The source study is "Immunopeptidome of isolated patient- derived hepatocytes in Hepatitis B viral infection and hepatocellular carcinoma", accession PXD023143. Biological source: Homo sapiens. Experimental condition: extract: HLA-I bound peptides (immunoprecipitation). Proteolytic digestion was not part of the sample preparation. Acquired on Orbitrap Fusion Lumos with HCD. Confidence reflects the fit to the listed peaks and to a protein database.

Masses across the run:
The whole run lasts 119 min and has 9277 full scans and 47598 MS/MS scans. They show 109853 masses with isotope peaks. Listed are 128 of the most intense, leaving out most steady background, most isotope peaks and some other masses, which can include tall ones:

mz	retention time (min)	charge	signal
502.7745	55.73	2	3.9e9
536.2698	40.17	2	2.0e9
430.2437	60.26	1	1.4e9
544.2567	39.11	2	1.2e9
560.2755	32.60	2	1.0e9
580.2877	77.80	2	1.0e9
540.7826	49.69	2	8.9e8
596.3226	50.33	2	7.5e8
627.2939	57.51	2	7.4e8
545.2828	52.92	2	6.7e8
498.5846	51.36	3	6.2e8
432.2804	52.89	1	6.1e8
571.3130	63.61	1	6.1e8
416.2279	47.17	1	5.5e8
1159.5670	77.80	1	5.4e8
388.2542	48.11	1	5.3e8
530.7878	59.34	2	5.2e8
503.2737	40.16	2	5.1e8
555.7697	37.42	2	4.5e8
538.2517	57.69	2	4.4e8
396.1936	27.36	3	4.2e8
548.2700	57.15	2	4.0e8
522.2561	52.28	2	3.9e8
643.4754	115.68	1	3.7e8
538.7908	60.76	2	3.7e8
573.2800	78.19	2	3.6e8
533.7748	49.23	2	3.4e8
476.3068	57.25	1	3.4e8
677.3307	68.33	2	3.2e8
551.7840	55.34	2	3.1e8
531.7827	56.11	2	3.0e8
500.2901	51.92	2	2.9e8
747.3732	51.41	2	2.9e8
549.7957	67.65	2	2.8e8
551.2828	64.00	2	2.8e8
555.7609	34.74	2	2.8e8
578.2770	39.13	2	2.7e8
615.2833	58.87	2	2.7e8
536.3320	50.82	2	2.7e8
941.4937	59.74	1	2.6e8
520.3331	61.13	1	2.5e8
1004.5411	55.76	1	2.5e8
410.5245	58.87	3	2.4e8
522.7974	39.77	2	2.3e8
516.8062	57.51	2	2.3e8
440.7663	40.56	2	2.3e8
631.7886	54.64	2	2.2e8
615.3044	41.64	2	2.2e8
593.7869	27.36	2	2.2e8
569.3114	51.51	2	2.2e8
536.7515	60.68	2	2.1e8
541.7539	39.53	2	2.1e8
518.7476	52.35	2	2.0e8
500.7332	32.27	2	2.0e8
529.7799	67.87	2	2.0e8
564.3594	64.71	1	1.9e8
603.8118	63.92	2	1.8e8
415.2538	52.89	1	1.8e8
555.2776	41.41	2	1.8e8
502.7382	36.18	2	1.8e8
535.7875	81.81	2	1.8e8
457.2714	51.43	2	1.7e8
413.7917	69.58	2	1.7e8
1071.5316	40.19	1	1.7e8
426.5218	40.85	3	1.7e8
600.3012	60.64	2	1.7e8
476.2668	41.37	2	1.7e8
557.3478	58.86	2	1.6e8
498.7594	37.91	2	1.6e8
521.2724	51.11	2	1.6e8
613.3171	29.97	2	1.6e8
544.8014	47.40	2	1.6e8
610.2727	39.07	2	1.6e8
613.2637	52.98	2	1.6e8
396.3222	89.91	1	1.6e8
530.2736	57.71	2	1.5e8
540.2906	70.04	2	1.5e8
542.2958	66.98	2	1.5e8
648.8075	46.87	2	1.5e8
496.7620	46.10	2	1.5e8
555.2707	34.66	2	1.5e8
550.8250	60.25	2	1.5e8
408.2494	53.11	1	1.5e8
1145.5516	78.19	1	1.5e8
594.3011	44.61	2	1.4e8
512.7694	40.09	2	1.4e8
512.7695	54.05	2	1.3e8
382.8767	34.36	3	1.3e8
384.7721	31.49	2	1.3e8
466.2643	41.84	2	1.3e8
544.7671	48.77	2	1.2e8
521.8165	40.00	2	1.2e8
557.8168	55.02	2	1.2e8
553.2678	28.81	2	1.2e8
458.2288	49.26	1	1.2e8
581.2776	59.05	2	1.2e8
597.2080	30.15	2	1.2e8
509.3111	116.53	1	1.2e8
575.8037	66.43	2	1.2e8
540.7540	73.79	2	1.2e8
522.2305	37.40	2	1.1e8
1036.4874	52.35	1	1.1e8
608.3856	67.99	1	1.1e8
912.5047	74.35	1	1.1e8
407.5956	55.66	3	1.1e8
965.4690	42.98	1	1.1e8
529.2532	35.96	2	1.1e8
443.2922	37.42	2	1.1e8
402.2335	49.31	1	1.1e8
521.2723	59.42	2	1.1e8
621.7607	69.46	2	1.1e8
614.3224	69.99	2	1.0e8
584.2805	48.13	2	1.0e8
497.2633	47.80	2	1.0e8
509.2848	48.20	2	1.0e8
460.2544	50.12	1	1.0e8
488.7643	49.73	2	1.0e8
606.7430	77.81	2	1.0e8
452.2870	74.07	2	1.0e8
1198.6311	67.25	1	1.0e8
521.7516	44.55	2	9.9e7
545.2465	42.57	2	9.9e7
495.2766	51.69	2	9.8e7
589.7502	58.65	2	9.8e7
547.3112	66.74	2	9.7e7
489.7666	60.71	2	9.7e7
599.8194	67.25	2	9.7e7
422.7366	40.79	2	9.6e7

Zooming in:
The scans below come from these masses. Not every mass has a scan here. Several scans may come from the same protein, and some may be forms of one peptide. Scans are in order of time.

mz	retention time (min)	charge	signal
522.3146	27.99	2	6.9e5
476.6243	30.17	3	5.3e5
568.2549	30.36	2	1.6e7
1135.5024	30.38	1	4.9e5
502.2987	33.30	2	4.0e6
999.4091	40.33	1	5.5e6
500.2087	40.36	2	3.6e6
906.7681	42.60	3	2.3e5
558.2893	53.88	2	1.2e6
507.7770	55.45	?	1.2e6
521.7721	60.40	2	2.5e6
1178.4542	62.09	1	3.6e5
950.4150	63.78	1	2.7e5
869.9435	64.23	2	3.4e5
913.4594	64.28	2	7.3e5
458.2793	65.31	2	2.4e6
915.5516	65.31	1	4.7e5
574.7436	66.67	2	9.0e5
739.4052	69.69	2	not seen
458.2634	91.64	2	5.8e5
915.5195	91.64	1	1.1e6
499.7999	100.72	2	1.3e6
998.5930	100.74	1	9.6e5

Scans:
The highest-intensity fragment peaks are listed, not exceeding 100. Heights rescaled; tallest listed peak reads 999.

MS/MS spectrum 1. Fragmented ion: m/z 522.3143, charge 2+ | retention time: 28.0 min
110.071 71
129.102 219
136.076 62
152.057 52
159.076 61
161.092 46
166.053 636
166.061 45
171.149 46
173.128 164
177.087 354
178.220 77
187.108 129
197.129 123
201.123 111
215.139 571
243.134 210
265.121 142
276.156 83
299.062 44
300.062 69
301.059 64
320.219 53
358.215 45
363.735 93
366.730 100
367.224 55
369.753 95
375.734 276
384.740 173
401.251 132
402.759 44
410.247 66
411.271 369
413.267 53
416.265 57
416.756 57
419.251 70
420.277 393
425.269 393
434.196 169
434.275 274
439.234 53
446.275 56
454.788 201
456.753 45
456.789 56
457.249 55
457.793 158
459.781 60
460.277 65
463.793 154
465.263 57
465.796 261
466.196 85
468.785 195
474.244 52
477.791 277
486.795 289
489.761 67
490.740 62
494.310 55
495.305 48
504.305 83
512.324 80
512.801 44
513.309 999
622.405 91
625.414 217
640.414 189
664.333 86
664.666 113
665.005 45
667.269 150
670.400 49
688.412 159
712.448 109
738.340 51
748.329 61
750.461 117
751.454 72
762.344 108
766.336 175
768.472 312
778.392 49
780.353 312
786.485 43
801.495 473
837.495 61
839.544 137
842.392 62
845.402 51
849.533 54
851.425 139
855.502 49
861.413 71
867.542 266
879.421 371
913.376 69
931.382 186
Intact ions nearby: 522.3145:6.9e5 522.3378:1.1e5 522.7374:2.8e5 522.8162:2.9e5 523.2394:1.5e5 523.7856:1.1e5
Annotation: 177.087 is y2 | 276.156 is y3 | 688.412 is y6 | 801.495 is y7 | 401.251 is y7(2+) | 457.793 is y8(2+) | 243.134 is b2 | 512.324 is b4 | 640.414 is b5 | 768.472 is b6 | 384.740 is b6(2+) | 867.542 is b7 | 434.275 is b7(2+) | 477.791 is b8(2+) | 159.076 is y2-18 | 670.400 is y6-18 | 494.310 is b4-18 | 622.405 is b5-18 | 750.461 is b6-18 | 751.454 is b6-17 | 375.734 is b6-18(2+) | 849.533 is b7-18 | 425.269 is b7-18(2+) | 468.785 is b8-18(2+) | 215.139 is a2 | 839.544 is a7 | 513.309 is parent-18(2+) | 187.108 is internal-VS
Candidates: {"EIIRKQVSA": "99%"}
From: Ubiquitin-conjugating enzyme E2 R2 (UBE2R2, Q712K3)

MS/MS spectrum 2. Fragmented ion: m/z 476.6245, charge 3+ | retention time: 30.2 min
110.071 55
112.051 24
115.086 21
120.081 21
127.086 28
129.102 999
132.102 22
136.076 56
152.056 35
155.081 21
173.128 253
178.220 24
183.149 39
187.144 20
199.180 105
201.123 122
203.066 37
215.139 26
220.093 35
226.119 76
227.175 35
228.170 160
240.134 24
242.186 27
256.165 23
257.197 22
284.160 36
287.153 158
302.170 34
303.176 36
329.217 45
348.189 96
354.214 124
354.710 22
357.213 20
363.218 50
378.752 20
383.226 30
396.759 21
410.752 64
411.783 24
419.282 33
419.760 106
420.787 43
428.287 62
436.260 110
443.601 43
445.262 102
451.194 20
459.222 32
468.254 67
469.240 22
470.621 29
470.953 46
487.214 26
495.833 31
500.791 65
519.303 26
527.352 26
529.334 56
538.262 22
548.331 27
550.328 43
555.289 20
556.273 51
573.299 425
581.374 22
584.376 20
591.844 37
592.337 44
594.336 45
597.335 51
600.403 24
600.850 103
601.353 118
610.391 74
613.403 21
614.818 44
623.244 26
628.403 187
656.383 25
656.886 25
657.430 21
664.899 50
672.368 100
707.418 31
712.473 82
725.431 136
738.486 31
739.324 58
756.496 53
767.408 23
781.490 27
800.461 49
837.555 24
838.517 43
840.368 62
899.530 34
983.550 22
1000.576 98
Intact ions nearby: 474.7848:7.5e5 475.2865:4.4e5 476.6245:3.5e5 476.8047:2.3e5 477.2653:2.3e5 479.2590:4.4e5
Annotation: 220.093 is y2 | 348.189 is y3 | 573.299 is y5 | 287.153 is y5(2+) | 672.368 is y6 | 800.461 is y7 | 899.530 is y8 | 1000.576 is y9 | 500.791 is y9(2+) | 550.328 is y10(2+) | 600.850 is y11(2+) | 664.899 is y12(2+) | 443.601 is y12(3+) | 228.170 is b2 | 329.217 is b3 | 428.287 is b4 | 529.334 is b5 | 628.403 is b6 | 756.496 is b7 | 378.752 is b7(2+) | 203.066 is y2-17 | 459.222 is y4-17 | 555.289 is y5-18 | 556.273 is y5-17 | 983.550 is y9-17 | 591.844 is y11-18(2+) | 592.337 is y11-17(2+) | 656.383 is y12-17(2+) | 256.165 is b5-18(2+) | 610.391 is b6-18 | 738.486 is b7-18 | 837.555 is b8-18 | 419.282 is b8-18(2+) | 470.621 is parent-18(3+) | 470.953 is parent-17(3+) | 284.160 is internal-TVT-18 | 302.170 is internal-TVT | 354.214 is internal-PQK | 468.254 is internal-PQKN | 601.353 is y11(2+) isotope | 656.886 is y12-17(2+) isotope
Candidates: {"VKTVTVKVPQKNS": "99%"}
From: Aldehyde dehydrogenase, mitochondrial (ALDH2, P05091)

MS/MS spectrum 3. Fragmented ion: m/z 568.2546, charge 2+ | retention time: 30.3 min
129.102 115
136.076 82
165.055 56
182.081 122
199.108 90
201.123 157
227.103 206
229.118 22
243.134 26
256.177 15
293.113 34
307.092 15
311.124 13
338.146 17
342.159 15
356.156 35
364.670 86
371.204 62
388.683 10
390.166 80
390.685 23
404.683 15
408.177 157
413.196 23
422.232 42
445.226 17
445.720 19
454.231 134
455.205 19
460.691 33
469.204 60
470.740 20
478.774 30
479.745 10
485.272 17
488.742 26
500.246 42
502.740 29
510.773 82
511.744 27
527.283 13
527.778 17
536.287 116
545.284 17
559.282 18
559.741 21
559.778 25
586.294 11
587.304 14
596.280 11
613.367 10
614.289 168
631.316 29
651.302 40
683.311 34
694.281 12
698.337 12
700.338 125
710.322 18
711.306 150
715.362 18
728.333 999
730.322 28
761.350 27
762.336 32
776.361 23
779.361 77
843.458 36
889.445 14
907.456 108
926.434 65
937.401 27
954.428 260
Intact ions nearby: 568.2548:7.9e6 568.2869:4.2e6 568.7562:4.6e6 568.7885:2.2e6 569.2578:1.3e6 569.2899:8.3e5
Annotation: 182.081 is y1 | 311.124 is y2 | 408.177 is y3 | 256.177 is b2 | 371.204 is b3 | 500.246 is b4 | 614.289 is b5 | 728.333 is b6 | 364.670 is b6(2+) | 413.196 is b7(2+) | 954.428 is b8 | 293.113 is y2-18 | 390.166 is y3-18 | 596.280 is b5-18 | 710.322 is b6-18 | 711.306 is b6-17 | 356.156 is b6-17(2+) | 404.683 is b7-17(2+) | 937.401 is b8-17 | 469.204 is b8-17(2+) | 586.294 is a5 | 700.338 is a6 | 926.434 is a8 | 559.741 is parent-17(2+) | 199.108 is internal-PE-28 | 227.103 is internal-PE | 136.076 is imm(Y)
Candidates: {"RVDENNPEY": "99%"}
From: Alpha-adducin (ADD1, P35611)
Probable second peptide in the scan: DIKQKDM[+15.9949]EL (2+, m/z 568.29): 229.118 is b2 | 485.272 is b4 | 613.367 is b5 | 651.302 is y5 | 779.361 is y6 | 907.456 is y7

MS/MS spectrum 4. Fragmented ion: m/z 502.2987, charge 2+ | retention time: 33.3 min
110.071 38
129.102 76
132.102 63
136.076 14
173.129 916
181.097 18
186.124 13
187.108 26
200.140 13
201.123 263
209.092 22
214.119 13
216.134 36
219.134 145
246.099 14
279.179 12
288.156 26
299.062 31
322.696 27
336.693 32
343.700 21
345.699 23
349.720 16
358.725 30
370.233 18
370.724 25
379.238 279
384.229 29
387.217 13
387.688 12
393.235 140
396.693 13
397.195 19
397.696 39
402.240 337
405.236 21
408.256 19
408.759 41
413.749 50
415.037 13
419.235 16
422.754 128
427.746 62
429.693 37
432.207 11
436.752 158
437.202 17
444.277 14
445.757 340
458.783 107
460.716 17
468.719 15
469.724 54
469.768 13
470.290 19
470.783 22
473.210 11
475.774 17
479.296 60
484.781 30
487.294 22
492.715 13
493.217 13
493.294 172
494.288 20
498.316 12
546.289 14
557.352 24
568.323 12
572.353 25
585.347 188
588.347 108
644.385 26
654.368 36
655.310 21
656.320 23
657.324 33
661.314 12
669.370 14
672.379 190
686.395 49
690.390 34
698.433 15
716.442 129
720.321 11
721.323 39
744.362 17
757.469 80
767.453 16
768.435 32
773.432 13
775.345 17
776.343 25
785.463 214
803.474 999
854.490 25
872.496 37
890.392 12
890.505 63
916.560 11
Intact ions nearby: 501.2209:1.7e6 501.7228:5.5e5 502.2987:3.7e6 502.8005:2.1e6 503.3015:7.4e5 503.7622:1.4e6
Annotation: 132.102 is y1 | 219.134 is y2 | 588.347 is y5 | 716.442 is y6 | 358.725 is y6(2+) | 803.474 is y7 | 402.240 is y7(2+) | 916.560 is y8 | 458.783 is y8(2+) | 201.123 is b2 | 288.156 is b3 | 572.353 is b5 | 686.395 is b6 | 343.700 is b6(2+) | 785.463 is b7 | 393.235 is b7(2+) | 872.496 is b8 | 436.752 is b8(2+) | 698.433 is y6-18 | 349.720 is y6-18(2+) | 669.370 is b6-17 | 767.453 is b7-18 | 768.435 is b7-17 | 384.229 is b7-18(2+) | 854.490 is b8-18 | 427.746 is b8-18(2+) | 173.129 is a2 | 757.469 is a7 | 493.294 is parent-18(2+) | 186.124 is internal-NV-28 | 187.108 is internal-VS | 214.119 is internal-NV | 216.134 is internal-SK | 498.316 is internal-KRNV
Candidates: {"SLSKRNVSL": "99%"}
From: DENN domain-containing protein 4C (DENND4C, Q5VZ89)

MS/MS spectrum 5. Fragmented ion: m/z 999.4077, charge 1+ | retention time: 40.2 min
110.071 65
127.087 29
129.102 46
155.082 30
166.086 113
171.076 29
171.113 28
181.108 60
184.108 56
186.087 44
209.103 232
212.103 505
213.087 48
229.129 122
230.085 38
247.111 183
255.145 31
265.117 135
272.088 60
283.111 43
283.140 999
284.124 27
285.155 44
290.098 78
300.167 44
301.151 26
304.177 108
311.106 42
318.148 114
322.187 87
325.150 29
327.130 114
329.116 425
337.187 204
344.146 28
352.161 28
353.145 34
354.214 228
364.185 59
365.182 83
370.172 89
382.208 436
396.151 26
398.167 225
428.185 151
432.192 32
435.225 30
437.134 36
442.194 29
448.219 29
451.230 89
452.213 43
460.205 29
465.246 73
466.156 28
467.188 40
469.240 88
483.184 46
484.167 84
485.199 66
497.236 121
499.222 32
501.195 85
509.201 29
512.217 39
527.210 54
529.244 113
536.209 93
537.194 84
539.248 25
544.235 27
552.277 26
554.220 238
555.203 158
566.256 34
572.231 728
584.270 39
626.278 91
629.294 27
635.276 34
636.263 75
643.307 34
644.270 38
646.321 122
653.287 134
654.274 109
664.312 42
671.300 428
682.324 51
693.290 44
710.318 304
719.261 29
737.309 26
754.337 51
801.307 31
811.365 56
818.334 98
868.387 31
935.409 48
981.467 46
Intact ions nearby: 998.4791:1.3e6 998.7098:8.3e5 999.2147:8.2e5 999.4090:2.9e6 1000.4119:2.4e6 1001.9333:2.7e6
Annotation: 329.116 is y2 | 428.185 is y3 | 499.222 is y4 | 710.318 is y6 | 290.098 is b3 | 501.195 is b5 | 572.231 is b6 | 671.300 is b7 | 818.334 is b8 | 265.117 is y2-64 | 311.106 is y2-18 | 364.185 is y3-64 | 435.225 is y4-64 | 646.321 is y6-64 | 693.290 is y6-17 | 483.184 is b5-18 | 484.167 is b5-17 | 554.220 is b6-18 | 555.203 is b6-17 | 653.287 is b7-18 | 654.274 is b7-17 | 754.337 is b8-64 | 801.307 is b8-17 | 544.235 is a6 | 643.307 is a7 | 935.409 is parent-64 | 283.140 is internal-PNA | 285.155 is internal-NAV | 318.148 is internal-AVM[+15.9949] | 327.130 is internal-DPN | 382.208 is internal-PNAV | 398.167 is internal-DPNA | 432.192 is internal-NAVM[+15.9949] | 529.244 is internal-PNAVM[+15.9949]
Candidates: {"SSDPNAVM[+15.9949]Y": "99%"}
From: Matrilysin (MMP7, P09237)

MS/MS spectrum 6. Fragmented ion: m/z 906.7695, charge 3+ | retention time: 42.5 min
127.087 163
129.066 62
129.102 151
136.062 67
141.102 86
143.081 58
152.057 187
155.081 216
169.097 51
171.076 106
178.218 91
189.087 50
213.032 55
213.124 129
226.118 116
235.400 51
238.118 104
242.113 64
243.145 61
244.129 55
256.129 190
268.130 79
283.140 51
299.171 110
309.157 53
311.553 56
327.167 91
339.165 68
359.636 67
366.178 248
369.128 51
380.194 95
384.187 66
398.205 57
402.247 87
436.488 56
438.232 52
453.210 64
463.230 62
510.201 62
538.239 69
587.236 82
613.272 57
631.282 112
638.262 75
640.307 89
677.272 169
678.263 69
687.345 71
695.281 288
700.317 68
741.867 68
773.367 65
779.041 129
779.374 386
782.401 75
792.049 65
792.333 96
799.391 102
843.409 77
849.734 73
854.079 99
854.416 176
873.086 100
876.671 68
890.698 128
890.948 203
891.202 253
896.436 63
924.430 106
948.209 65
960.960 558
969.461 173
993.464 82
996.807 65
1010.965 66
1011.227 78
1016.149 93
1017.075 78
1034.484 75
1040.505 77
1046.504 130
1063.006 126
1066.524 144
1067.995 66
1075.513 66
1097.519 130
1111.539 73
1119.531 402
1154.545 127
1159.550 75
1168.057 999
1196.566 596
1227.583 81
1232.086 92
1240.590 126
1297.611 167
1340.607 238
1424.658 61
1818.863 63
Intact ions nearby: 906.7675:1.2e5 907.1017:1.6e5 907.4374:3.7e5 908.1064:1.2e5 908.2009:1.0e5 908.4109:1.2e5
Annotation: none made
Candidates: not identified

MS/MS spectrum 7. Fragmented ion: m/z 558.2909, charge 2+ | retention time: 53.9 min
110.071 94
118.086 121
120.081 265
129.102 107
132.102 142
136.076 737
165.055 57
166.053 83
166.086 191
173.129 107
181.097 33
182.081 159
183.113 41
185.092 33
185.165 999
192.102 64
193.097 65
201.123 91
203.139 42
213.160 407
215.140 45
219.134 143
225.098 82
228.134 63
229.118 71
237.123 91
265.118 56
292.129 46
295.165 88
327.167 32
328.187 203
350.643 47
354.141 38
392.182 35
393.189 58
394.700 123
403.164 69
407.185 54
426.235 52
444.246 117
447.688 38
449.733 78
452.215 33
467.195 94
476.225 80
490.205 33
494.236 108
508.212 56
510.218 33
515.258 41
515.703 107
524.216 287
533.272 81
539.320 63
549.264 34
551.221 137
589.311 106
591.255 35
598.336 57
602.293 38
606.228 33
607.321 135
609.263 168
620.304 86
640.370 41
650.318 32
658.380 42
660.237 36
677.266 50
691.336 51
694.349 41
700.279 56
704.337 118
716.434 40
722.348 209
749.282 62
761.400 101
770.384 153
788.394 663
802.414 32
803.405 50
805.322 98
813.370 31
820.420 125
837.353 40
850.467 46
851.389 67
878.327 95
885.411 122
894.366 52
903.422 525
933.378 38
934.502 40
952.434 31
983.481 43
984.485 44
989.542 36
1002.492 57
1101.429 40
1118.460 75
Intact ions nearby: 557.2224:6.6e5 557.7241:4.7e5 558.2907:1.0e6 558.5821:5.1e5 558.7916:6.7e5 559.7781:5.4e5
Annotation: 182.081 is y1 | 295.165 is y2 | 533.272 is y4 | 620.304 is y5 | 691.336 is y6 | 788.394 is y7 | 394.700 is y7(2+) | 903.422 is y8 | 452.215 is y8(2+) | 1002.492 is y9 | 213.160 is b2 | 328.187 is b3 | 934.502 is b9 | 515.258 is y4-18 | 602.293 is y5-18 | 770.384 is y7-18 | 885.411 is y8-18 | 984.485 is y9-18 | 803.405 is b8-18 | 185.165 is a2 | 215.140 is internal-TL | 225.098 is internal-SH | 393.189 is internal-PASH | 494.236 is internal-PASHT | 607.321 is internal-PASHTL | 110.071 is imm(H) | 136.076 is imm(Y)
Candidates: {"LVDPASHTLY": "99%"}
From: Semaphorin-4F (SEMA4F, O95754)

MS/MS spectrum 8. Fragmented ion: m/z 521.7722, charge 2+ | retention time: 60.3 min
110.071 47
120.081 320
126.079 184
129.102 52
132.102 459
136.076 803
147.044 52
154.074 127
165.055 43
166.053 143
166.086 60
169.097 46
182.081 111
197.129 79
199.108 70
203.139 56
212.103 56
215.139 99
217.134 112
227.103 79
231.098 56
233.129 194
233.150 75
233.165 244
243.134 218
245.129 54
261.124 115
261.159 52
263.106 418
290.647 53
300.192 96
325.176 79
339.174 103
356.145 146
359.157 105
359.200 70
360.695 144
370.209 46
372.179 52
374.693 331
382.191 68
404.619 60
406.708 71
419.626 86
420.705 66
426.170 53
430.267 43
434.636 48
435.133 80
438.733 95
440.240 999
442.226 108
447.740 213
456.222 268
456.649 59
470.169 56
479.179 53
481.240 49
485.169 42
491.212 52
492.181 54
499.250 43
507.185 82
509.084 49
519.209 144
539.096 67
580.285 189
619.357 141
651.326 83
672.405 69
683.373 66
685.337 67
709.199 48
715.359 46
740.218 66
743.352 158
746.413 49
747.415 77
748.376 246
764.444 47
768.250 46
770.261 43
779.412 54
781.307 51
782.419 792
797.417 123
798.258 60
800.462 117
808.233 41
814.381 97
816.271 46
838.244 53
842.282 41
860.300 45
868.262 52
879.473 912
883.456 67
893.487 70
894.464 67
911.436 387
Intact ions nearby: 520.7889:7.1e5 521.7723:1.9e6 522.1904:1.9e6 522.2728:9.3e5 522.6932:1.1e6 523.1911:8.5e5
Annotation: 132.102 is y1 | 203.139 is y2 | 300.192 is y3 | 619.357 is y5 | 782.419 is y6 | 879.473 is y7 | 440.240 is y7(2+) | 261.124 is b2 | 580.285 is b4 | 290.647 is b4(2+) | 743.352 is b5 | 372.179 is b5(2+) | 420.705 is b6(2+) | 911.436 is b7 | 456.222 is b7(2+) | 233.129 is a2 | 715.359 is a5 | 169.097 is internal-PA | 748.376 is internal-PYRYPA | 136.076 is imm(Y)
Candidates: {"YPYRYPAL": "99%"}
From: Alpha-adducin (ADD1, P35611)
Probable second peptide in the scan: FPNAIEHTL (2+, m/z 521.27): 233.150 is y2 | 245.129 is b2 | 370.209 is y3 | 499.250 is y4 | 683.373 is y6 | 797.417 is y7 | 894.464 is y8

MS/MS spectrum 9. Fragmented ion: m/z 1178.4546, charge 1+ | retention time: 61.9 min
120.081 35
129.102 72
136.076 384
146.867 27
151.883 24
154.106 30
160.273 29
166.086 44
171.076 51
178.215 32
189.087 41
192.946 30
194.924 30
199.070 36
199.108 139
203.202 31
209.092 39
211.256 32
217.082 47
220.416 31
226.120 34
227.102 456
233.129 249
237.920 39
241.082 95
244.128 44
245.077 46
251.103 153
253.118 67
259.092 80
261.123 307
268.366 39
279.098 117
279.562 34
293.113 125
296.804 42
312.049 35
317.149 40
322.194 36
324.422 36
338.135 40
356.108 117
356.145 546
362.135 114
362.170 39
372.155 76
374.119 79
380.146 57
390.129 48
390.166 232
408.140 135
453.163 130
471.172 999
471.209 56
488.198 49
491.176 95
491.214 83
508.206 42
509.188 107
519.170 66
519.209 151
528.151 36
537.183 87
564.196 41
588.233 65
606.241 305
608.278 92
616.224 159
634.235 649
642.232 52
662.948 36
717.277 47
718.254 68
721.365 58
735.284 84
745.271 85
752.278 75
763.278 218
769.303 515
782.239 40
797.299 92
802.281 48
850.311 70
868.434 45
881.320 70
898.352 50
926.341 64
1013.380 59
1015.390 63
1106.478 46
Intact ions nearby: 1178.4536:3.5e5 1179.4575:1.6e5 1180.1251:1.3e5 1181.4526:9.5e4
Annotation: 166.086 is y1 | 253.118 is y2 | 1015.390 is y8 | 261.123 is b2 | 390.166 is b3 | 519.209 is b4 | 634.235 is b5 | 797.299 is b6 | 926.341 is b7 | 1013.380 is b8 | 616.224 is b5-18 | 233.129 is a2 | 362.170 is a3 | 491.214 is a4 | 606.241 is a5 | 769.303 is a6 | 898.352 is a7 | 338.135 is internal-PEE-18 | 356.108 is internal-EED-18 | 356.145 is internal-PEE | 362.135 is internal-YES-18 | 374.119 is internal-EED | 380.146 is internal-YES | 390.129 is internal-EDY-18 | 408.140 is internal-EDY | 471.172 is internal-PEED | 537.183 is internal-EEDY | 763.278 is internal-PEEDYE | 120.081 is imm(F) | 136.076 is imm(Y)
Candidates: {"YPEEDYESF": "99%"}
From: DENN domain-containing protein 4C (DENND4C, Q5VZ89)

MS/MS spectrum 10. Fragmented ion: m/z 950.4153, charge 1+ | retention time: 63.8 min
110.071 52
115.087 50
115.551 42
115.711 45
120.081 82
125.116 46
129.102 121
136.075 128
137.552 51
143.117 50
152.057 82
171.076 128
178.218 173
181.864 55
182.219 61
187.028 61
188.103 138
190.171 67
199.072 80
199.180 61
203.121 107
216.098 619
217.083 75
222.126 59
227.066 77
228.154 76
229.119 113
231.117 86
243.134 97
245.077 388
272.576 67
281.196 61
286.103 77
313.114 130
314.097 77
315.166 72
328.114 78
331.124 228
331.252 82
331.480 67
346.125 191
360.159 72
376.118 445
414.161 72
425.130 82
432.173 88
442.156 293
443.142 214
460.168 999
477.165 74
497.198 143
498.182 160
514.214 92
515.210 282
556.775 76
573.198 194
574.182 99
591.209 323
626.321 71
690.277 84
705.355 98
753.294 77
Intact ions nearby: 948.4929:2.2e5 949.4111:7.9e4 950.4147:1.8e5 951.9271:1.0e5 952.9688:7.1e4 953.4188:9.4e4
Annotation: 216.098 is b2 | 331.124 is b3 | 460.168 is b4 | 591.209 is b5 | 690.277 is b6 | 243.134 is y2-18 | 442.156 is b4-18 | 443.142 is b4-17 | 573.198 is b5-18 | 574.182 is b5-17 | 188.103 is a2 | 432.173 is a4 | 328.114 is internal-TDE-18 | 346.125 is internal-TDE | 360.159 is internal-EMV | 376.118 is internal-DEM | 477.165 is internal-TDEM
Candidates: {"NTDEMVEL": "90%"}
From: Heterogeneous nuclear ribonucleoprotein K (HNRNPK, P61978)

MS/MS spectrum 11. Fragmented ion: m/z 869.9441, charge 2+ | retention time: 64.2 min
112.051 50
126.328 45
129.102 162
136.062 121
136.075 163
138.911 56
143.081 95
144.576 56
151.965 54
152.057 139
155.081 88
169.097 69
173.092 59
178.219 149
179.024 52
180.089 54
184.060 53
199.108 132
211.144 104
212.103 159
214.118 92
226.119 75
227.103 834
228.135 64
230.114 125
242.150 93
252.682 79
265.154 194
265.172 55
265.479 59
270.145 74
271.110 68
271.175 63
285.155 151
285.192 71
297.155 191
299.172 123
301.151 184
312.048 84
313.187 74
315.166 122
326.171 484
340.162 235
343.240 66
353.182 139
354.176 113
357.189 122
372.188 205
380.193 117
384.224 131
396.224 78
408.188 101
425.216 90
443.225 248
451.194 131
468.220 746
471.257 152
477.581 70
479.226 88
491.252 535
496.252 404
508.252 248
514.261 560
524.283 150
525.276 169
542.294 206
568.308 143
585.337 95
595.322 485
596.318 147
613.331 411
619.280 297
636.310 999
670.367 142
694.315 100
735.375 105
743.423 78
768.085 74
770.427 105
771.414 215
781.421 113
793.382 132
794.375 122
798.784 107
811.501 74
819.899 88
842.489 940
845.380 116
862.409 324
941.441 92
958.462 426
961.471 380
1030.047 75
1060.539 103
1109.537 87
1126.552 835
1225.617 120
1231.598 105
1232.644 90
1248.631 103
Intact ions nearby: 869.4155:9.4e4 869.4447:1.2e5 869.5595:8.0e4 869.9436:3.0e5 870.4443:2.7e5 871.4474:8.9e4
Annotation: 265.154 is y2 | 491.252 is y4 | 958.462 is y8 | 1126.552 is y10 | 1225.617 is y11 | 143.081 is b2 | 214.118 is b3 | 315.166 is b4 | 443.225 is b5 | 514.261 is b6 | 613.331 is b7 | 781.421 is b9 | 1248.631 is b13 | 941.441 is y8-17 | 297.155 is b4-18 | 425.216 is b5-18 | 496.252 is b6-18 | 595.322 is b7-18 | 1231.598 is b13-17 | 585.337 is a7 | 299.172 is internal-QAV | 301.151 is internal-ATQ | 326.171 is internal-PEV | 340.162 is internal-PNQ | 354.176 is internal-QQP | 372.188 is internal-AATQ | 380.193 is internal-PAPN | 396.224 is internal-QAVP | 468.220 is internal-PNQQ | 508.252 is internal-PAPNQ | 636.310 is internal-PAPNQQ | 694.315 is internal-PNQQPE
Candidates: {"AAATQAVPAPNQQPEVF": "99%"}
From: Aldehyde dehydrogenase, mitochondrial (ALDH2, P05091)

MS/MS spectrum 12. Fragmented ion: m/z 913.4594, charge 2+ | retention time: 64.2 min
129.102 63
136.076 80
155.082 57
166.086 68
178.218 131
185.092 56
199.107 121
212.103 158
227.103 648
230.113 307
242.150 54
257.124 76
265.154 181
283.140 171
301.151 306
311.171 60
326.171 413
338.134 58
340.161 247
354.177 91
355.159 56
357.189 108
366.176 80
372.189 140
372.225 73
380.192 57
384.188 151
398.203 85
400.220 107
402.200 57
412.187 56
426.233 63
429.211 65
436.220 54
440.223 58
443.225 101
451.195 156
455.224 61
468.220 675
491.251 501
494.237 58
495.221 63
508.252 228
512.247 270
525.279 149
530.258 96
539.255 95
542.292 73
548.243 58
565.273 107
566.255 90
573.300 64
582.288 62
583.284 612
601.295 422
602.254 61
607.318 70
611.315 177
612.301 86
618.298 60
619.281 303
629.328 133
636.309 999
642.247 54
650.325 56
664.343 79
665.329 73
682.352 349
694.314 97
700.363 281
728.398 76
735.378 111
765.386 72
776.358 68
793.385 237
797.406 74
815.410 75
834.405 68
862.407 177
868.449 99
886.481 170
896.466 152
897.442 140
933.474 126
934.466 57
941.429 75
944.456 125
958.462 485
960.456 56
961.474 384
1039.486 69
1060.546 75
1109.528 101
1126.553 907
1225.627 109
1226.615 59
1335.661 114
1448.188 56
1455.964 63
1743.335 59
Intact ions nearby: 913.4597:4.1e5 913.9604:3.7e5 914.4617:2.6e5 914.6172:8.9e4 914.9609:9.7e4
Relative to scan 11, this peptide measures about 87.03 Da heavier. The peaks in common include that scan's y2, y4, y8, y10 and y11. Shifted by that mass: scan 11's b2 to 230.113 (b3 here), b3 to 301.151 (b4 here), b4 to 402.200 (b5 here), b5 to 530.258 (b6 here), b6 to 601.295 (b7 here).
Annotation: 166.086 is y1 | 265.154 is y2 | 491.251 is y4 | 958.462 is y8 | 1126.553 is y10 | 1225.627 is y11 | 230.113 is b3 | 301.151 is b4 | 402.200 is b5 | 530.258 is b6 | 601.295 is b7 | 700.363 is b8 | 868.449 is b10 | 1335.661 is b14 | 941.429 is y8-17 | 1109.528 is y10-17 | 212.103 is b3-18 | 283.140 is b4-18 | 384.188 is b5-18 | 512.247 is b6-18 | 583.284 is b7-18 | 682.352 is b8-18 | 573.300 is a7 | 326.171 is internal-PEV | 340.161 is internal-PNQ | 354.177 is internal-QQP | 355.159 is internal-QPE | 372.189 is internal-AATQ | 380.192 is internal-PAPN | 400.220 is internal-TQAV | 468.220 is internal-PNQQ | 508.252 is internal-PAPNQ | 565.273 is internal-PNQQP | 636.309 is internal-PAPNQQ | 694.314 is internal-PNQQPE
Candidates: {"SAAATQAVPAPNQQPEVF": "99%"}
From: Aldehyde dehydrogenase, mitochondrial (ALDH2, P05091)

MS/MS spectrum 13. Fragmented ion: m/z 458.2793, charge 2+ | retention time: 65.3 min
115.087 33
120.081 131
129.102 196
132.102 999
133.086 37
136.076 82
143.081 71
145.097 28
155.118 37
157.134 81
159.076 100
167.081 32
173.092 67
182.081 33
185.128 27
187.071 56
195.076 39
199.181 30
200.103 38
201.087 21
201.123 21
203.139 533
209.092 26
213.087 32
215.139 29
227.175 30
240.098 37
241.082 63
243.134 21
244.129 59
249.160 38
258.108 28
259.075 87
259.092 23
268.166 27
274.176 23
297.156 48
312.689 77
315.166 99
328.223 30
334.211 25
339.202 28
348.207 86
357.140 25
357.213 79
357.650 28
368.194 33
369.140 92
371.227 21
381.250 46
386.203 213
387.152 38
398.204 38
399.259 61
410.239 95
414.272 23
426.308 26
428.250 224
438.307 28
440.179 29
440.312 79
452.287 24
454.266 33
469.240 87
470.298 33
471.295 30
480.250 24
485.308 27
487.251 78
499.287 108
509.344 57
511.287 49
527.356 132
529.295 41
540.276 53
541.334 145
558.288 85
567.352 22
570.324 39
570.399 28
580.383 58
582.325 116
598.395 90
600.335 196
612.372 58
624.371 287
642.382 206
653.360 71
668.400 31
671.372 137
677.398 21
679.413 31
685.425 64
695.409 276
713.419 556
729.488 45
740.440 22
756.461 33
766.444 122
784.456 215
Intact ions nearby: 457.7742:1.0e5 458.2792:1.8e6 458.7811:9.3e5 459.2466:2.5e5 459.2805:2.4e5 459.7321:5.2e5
Annotation: 132.102 is y1 | 203.139 is y2 | 274.176 is y3 | 729.488 is y7 | 187.071 is b2 | 315.166 is b3 | 428.250 is b4 | 541.334 is b5 | 642.382 is b6 | 713.419 is b7 | 357.213 is b7(2+) | 784.456 is b8 | 185.128 is y2-18 | 470.298 is y5-18 | 297.156 is b3-18 | 410.239 is b4-18 | 624.371 is b6-18 | 312.689 is b6-18(2+) | 695.409 is b7-18 | 348.207 is b7-18(2+) | 766.444 is b8-18 | 159.076 is a2 | 685.425 is a7 | 756.461 is a8 | 115.087 is internal-AA-28 | 143.081 is internal-AA | 145.097 is internal-TA-28 | 173.092 is internal-TA | 199.181 is internal-IL-28 | 215.139 is internal-LT | 227.175 is internal-IL | 244.129 is internal-TAA | 328.223 is internal-ILT | 399.259 is internal-ILTA | 426.308 is internal-AKIL
Candidates: {"DAKILTAAL": "99%"}
From: DENN domain-containing protein 4C (DENND4C, Q5VZ89)

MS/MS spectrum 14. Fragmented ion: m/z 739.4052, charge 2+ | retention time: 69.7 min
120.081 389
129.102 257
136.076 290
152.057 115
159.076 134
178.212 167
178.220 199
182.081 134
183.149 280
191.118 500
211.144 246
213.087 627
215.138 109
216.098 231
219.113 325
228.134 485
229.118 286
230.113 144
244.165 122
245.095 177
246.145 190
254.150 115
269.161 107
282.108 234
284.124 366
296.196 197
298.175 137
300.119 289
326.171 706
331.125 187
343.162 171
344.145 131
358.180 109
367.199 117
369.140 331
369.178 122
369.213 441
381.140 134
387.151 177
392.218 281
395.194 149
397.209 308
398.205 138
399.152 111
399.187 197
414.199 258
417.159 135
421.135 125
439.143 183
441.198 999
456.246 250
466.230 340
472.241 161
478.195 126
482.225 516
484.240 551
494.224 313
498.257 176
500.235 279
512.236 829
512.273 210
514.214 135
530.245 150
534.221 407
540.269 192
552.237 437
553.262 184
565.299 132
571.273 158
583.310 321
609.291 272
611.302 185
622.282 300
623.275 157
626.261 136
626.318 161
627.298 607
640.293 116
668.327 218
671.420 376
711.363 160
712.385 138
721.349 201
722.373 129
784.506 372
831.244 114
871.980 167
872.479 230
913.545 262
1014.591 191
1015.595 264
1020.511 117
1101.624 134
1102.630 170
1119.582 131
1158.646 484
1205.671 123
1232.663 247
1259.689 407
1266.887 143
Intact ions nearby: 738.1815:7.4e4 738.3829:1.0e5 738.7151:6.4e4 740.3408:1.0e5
Annotation: 246.145 is y2 | 671.420 is y6 | 784.506 is y7 | 913.545 is y8 | 1014.591 is y9 | 1101.624 is y10 | 1158.646 is y11 | 1259.689 is y12 | 219.113 is b2 | 1020.511 is b10 | 1119.582 is b11 | 1232.663 is b12 | 228.134 is y2-18 | 229.118 is y2-17 | 191.118 is a2 | 120.081 is imm(F) | 1102.630 is y10 isotope
Candidates: {"AFTGSTEIGRVIQV": "99%"}
From: Aldehyde dehydrogenase, mitochondrial (ALDH2, P05091)

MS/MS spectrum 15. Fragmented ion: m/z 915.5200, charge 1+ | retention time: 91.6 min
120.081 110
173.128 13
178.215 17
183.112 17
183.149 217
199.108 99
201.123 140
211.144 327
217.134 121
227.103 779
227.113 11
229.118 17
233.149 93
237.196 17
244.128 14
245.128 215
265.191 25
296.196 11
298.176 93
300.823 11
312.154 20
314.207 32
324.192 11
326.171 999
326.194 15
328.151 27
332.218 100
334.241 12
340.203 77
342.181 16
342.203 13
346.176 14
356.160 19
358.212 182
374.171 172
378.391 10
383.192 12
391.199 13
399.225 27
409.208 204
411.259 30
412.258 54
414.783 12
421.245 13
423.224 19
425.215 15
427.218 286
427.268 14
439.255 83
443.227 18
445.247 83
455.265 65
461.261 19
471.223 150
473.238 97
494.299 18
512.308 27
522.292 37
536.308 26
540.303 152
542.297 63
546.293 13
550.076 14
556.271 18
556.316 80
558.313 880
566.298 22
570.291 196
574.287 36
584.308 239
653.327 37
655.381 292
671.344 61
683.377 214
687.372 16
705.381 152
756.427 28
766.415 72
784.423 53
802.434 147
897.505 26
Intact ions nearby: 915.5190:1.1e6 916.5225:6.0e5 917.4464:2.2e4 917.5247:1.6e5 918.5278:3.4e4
Annotation: 233.149 is y2 | 332.218 is y3 | 461.261 is y4 | 558.313 is y5 | 705.381 is y6 | 802.434 is y7 | 211.144 is b2 | 358.212 is b3 | 455.265 is b4 | 584.308 is b5 | 683.377 is b6 | 784.423 is b7 | 314.207 is y3-18 | 540.303 is y5-18 | 687.372 is y6-18 | 566.298 is b5-18 | 766.415 is b7-18 | 183.149 is a2 | 427.268 is a4 | 556.316 is a5 | 655.381 is a6 | 756.427 is a7 | 897.505 is parent-18 | 326.171 is internal-PEV | 342.181 is internal-PFP | 356.160 is internal-FPE-18 | 374.171 is internal-FPE | 427.218 is internal-PEVT | 471.223 is internal-PFPE | 473.238 is internal-FPEV | 570.291 is internal-PFPEV | 671.344 is internal-PFPEVT | 120.081 is imm(F)
Candidates: {"LPFPEVTL": "99%"}
From: Protein ELYS (AHCTF1, Q8WYP5)

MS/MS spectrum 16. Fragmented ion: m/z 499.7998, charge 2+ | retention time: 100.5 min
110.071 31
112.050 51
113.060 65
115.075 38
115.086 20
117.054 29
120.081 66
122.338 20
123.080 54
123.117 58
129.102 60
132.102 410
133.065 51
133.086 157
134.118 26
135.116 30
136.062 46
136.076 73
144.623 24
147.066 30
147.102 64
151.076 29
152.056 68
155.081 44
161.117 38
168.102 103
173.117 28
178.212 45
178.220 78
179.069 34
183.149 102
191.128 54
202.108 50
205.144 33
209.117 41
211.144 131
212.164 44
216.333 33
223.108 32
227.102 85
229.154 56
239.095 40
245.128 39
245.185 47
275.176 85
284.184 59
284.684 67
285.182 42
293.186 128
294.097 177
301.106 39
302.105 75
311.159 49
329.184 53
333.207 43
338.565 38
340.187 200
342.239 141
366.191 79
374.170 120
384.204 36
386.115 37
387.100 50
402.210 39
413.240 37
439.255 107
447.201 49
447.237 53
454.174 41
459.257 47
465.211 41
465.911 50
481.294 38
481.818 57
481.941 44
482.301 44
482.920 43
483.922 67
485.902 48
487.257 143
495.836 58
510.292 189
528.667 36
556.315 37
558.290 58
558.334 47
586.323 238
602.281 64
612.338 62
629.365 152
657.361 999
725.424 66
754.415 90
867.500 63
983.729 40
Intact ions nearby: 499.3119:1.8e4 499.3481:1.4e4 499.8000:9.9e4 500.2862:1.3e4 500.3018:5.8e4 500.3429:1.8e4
Annotation: 132.102 is y1 | 245.185 is y2 | 342.239 is y3 | 245.128 is b2 | 374.170 is b3 | 487.257 is b4 | 586.323 is b5 | 657.361 is b6 | 754.415 is b7 | 867.500 is b8 | 459.257 is a4 | 629.365 is a6 | 340.187 is internal-PEI | 413.240 is internal-EIVA | 439.255 is internal-PEIV | 510.292 is internal-PEIVA | 120.081 is imm(F)
Candidates: {"FPEIVAPLL": "99%"}
From: Mevalonate kinase (MVK, Q03426)

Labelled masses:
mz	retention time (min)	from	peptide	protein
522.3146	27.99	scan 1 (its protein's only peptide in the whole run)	EIIRKQVSA	UBE2R2 (rests on one peptide)
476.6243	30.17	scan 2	VKTVTVKVPQKNS	ALDH2
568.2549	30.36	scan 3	RVDENNPEY	ADD1
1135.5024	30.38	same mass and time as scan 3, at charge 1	RVDENNPEY	ADD1
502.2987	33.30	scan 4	SLSKRNVSL	DENND4C
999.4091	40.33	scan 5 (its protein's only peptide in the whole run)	SSDPNAVM[+15.9949]Y	MMP7 (rests on one peptide)
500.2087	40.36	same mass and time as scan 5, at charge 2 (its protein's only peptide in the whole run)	SSDPNAVM[+15.9949]Y	MMP7 (rests on one peptide)
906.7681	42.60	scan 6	not assigned	-
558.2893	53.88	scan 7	LVDPASHTLY	SEMA4F
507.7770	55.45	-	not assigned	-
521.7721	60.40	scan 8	YPYRYPAL	ADD1
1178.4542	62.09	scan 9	YPEEDYESF	DENND4C
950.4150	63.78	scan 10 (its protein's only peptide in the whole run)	NTDEMVEL	HNRNPK (rests on one peptide)
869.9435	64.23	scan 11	AAATQAVPAPNQQPEVF	ALDH2
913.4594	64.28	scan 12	SAAATQAVPAPNQQPEVF	ALDH2
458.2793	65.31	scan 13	DAKILTAAL	DENND4C
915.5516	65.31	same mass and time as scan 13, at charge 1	DAKILTAAL	DENND4C
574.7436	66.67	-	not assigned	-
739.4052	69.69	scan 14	AFTGSTEIGRVIQV	ALDH2
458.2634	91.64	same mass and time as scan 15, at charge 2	LPFPEVTL	AHCTF1
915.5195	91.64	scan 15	LPFPEVTL	AHCTF1
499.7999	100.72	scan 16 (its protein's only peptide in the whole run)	FPEIVAPLL	MVK (rests on one peptide)
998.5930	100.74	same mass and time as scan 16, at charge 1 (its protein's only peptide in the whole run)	FPEIVAPLL	MVK (rests on one peptide)

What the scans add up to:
- Scans 2, 11, 12 and 14: 4 peptides of Aldehyde dehydrogenase, mitochondrial (ALDH2, P05091). These scans cover residues 18-35, 259-272 and 505-517 of its 517 residues.
- Scans 3 and 8: 2 peptides of Alpha-adducin (ADD1, P35611). These scans cover residues 27-35 and 393-400 of its 737 residues.
- Scans 4, 9 and 13: 3 peptides of DENN domain-containing protein 4C (DENND4C, Q5VZ89). These scans cover residues 215-223, 1076-1084 and 1627-1635 of its 1909 residues.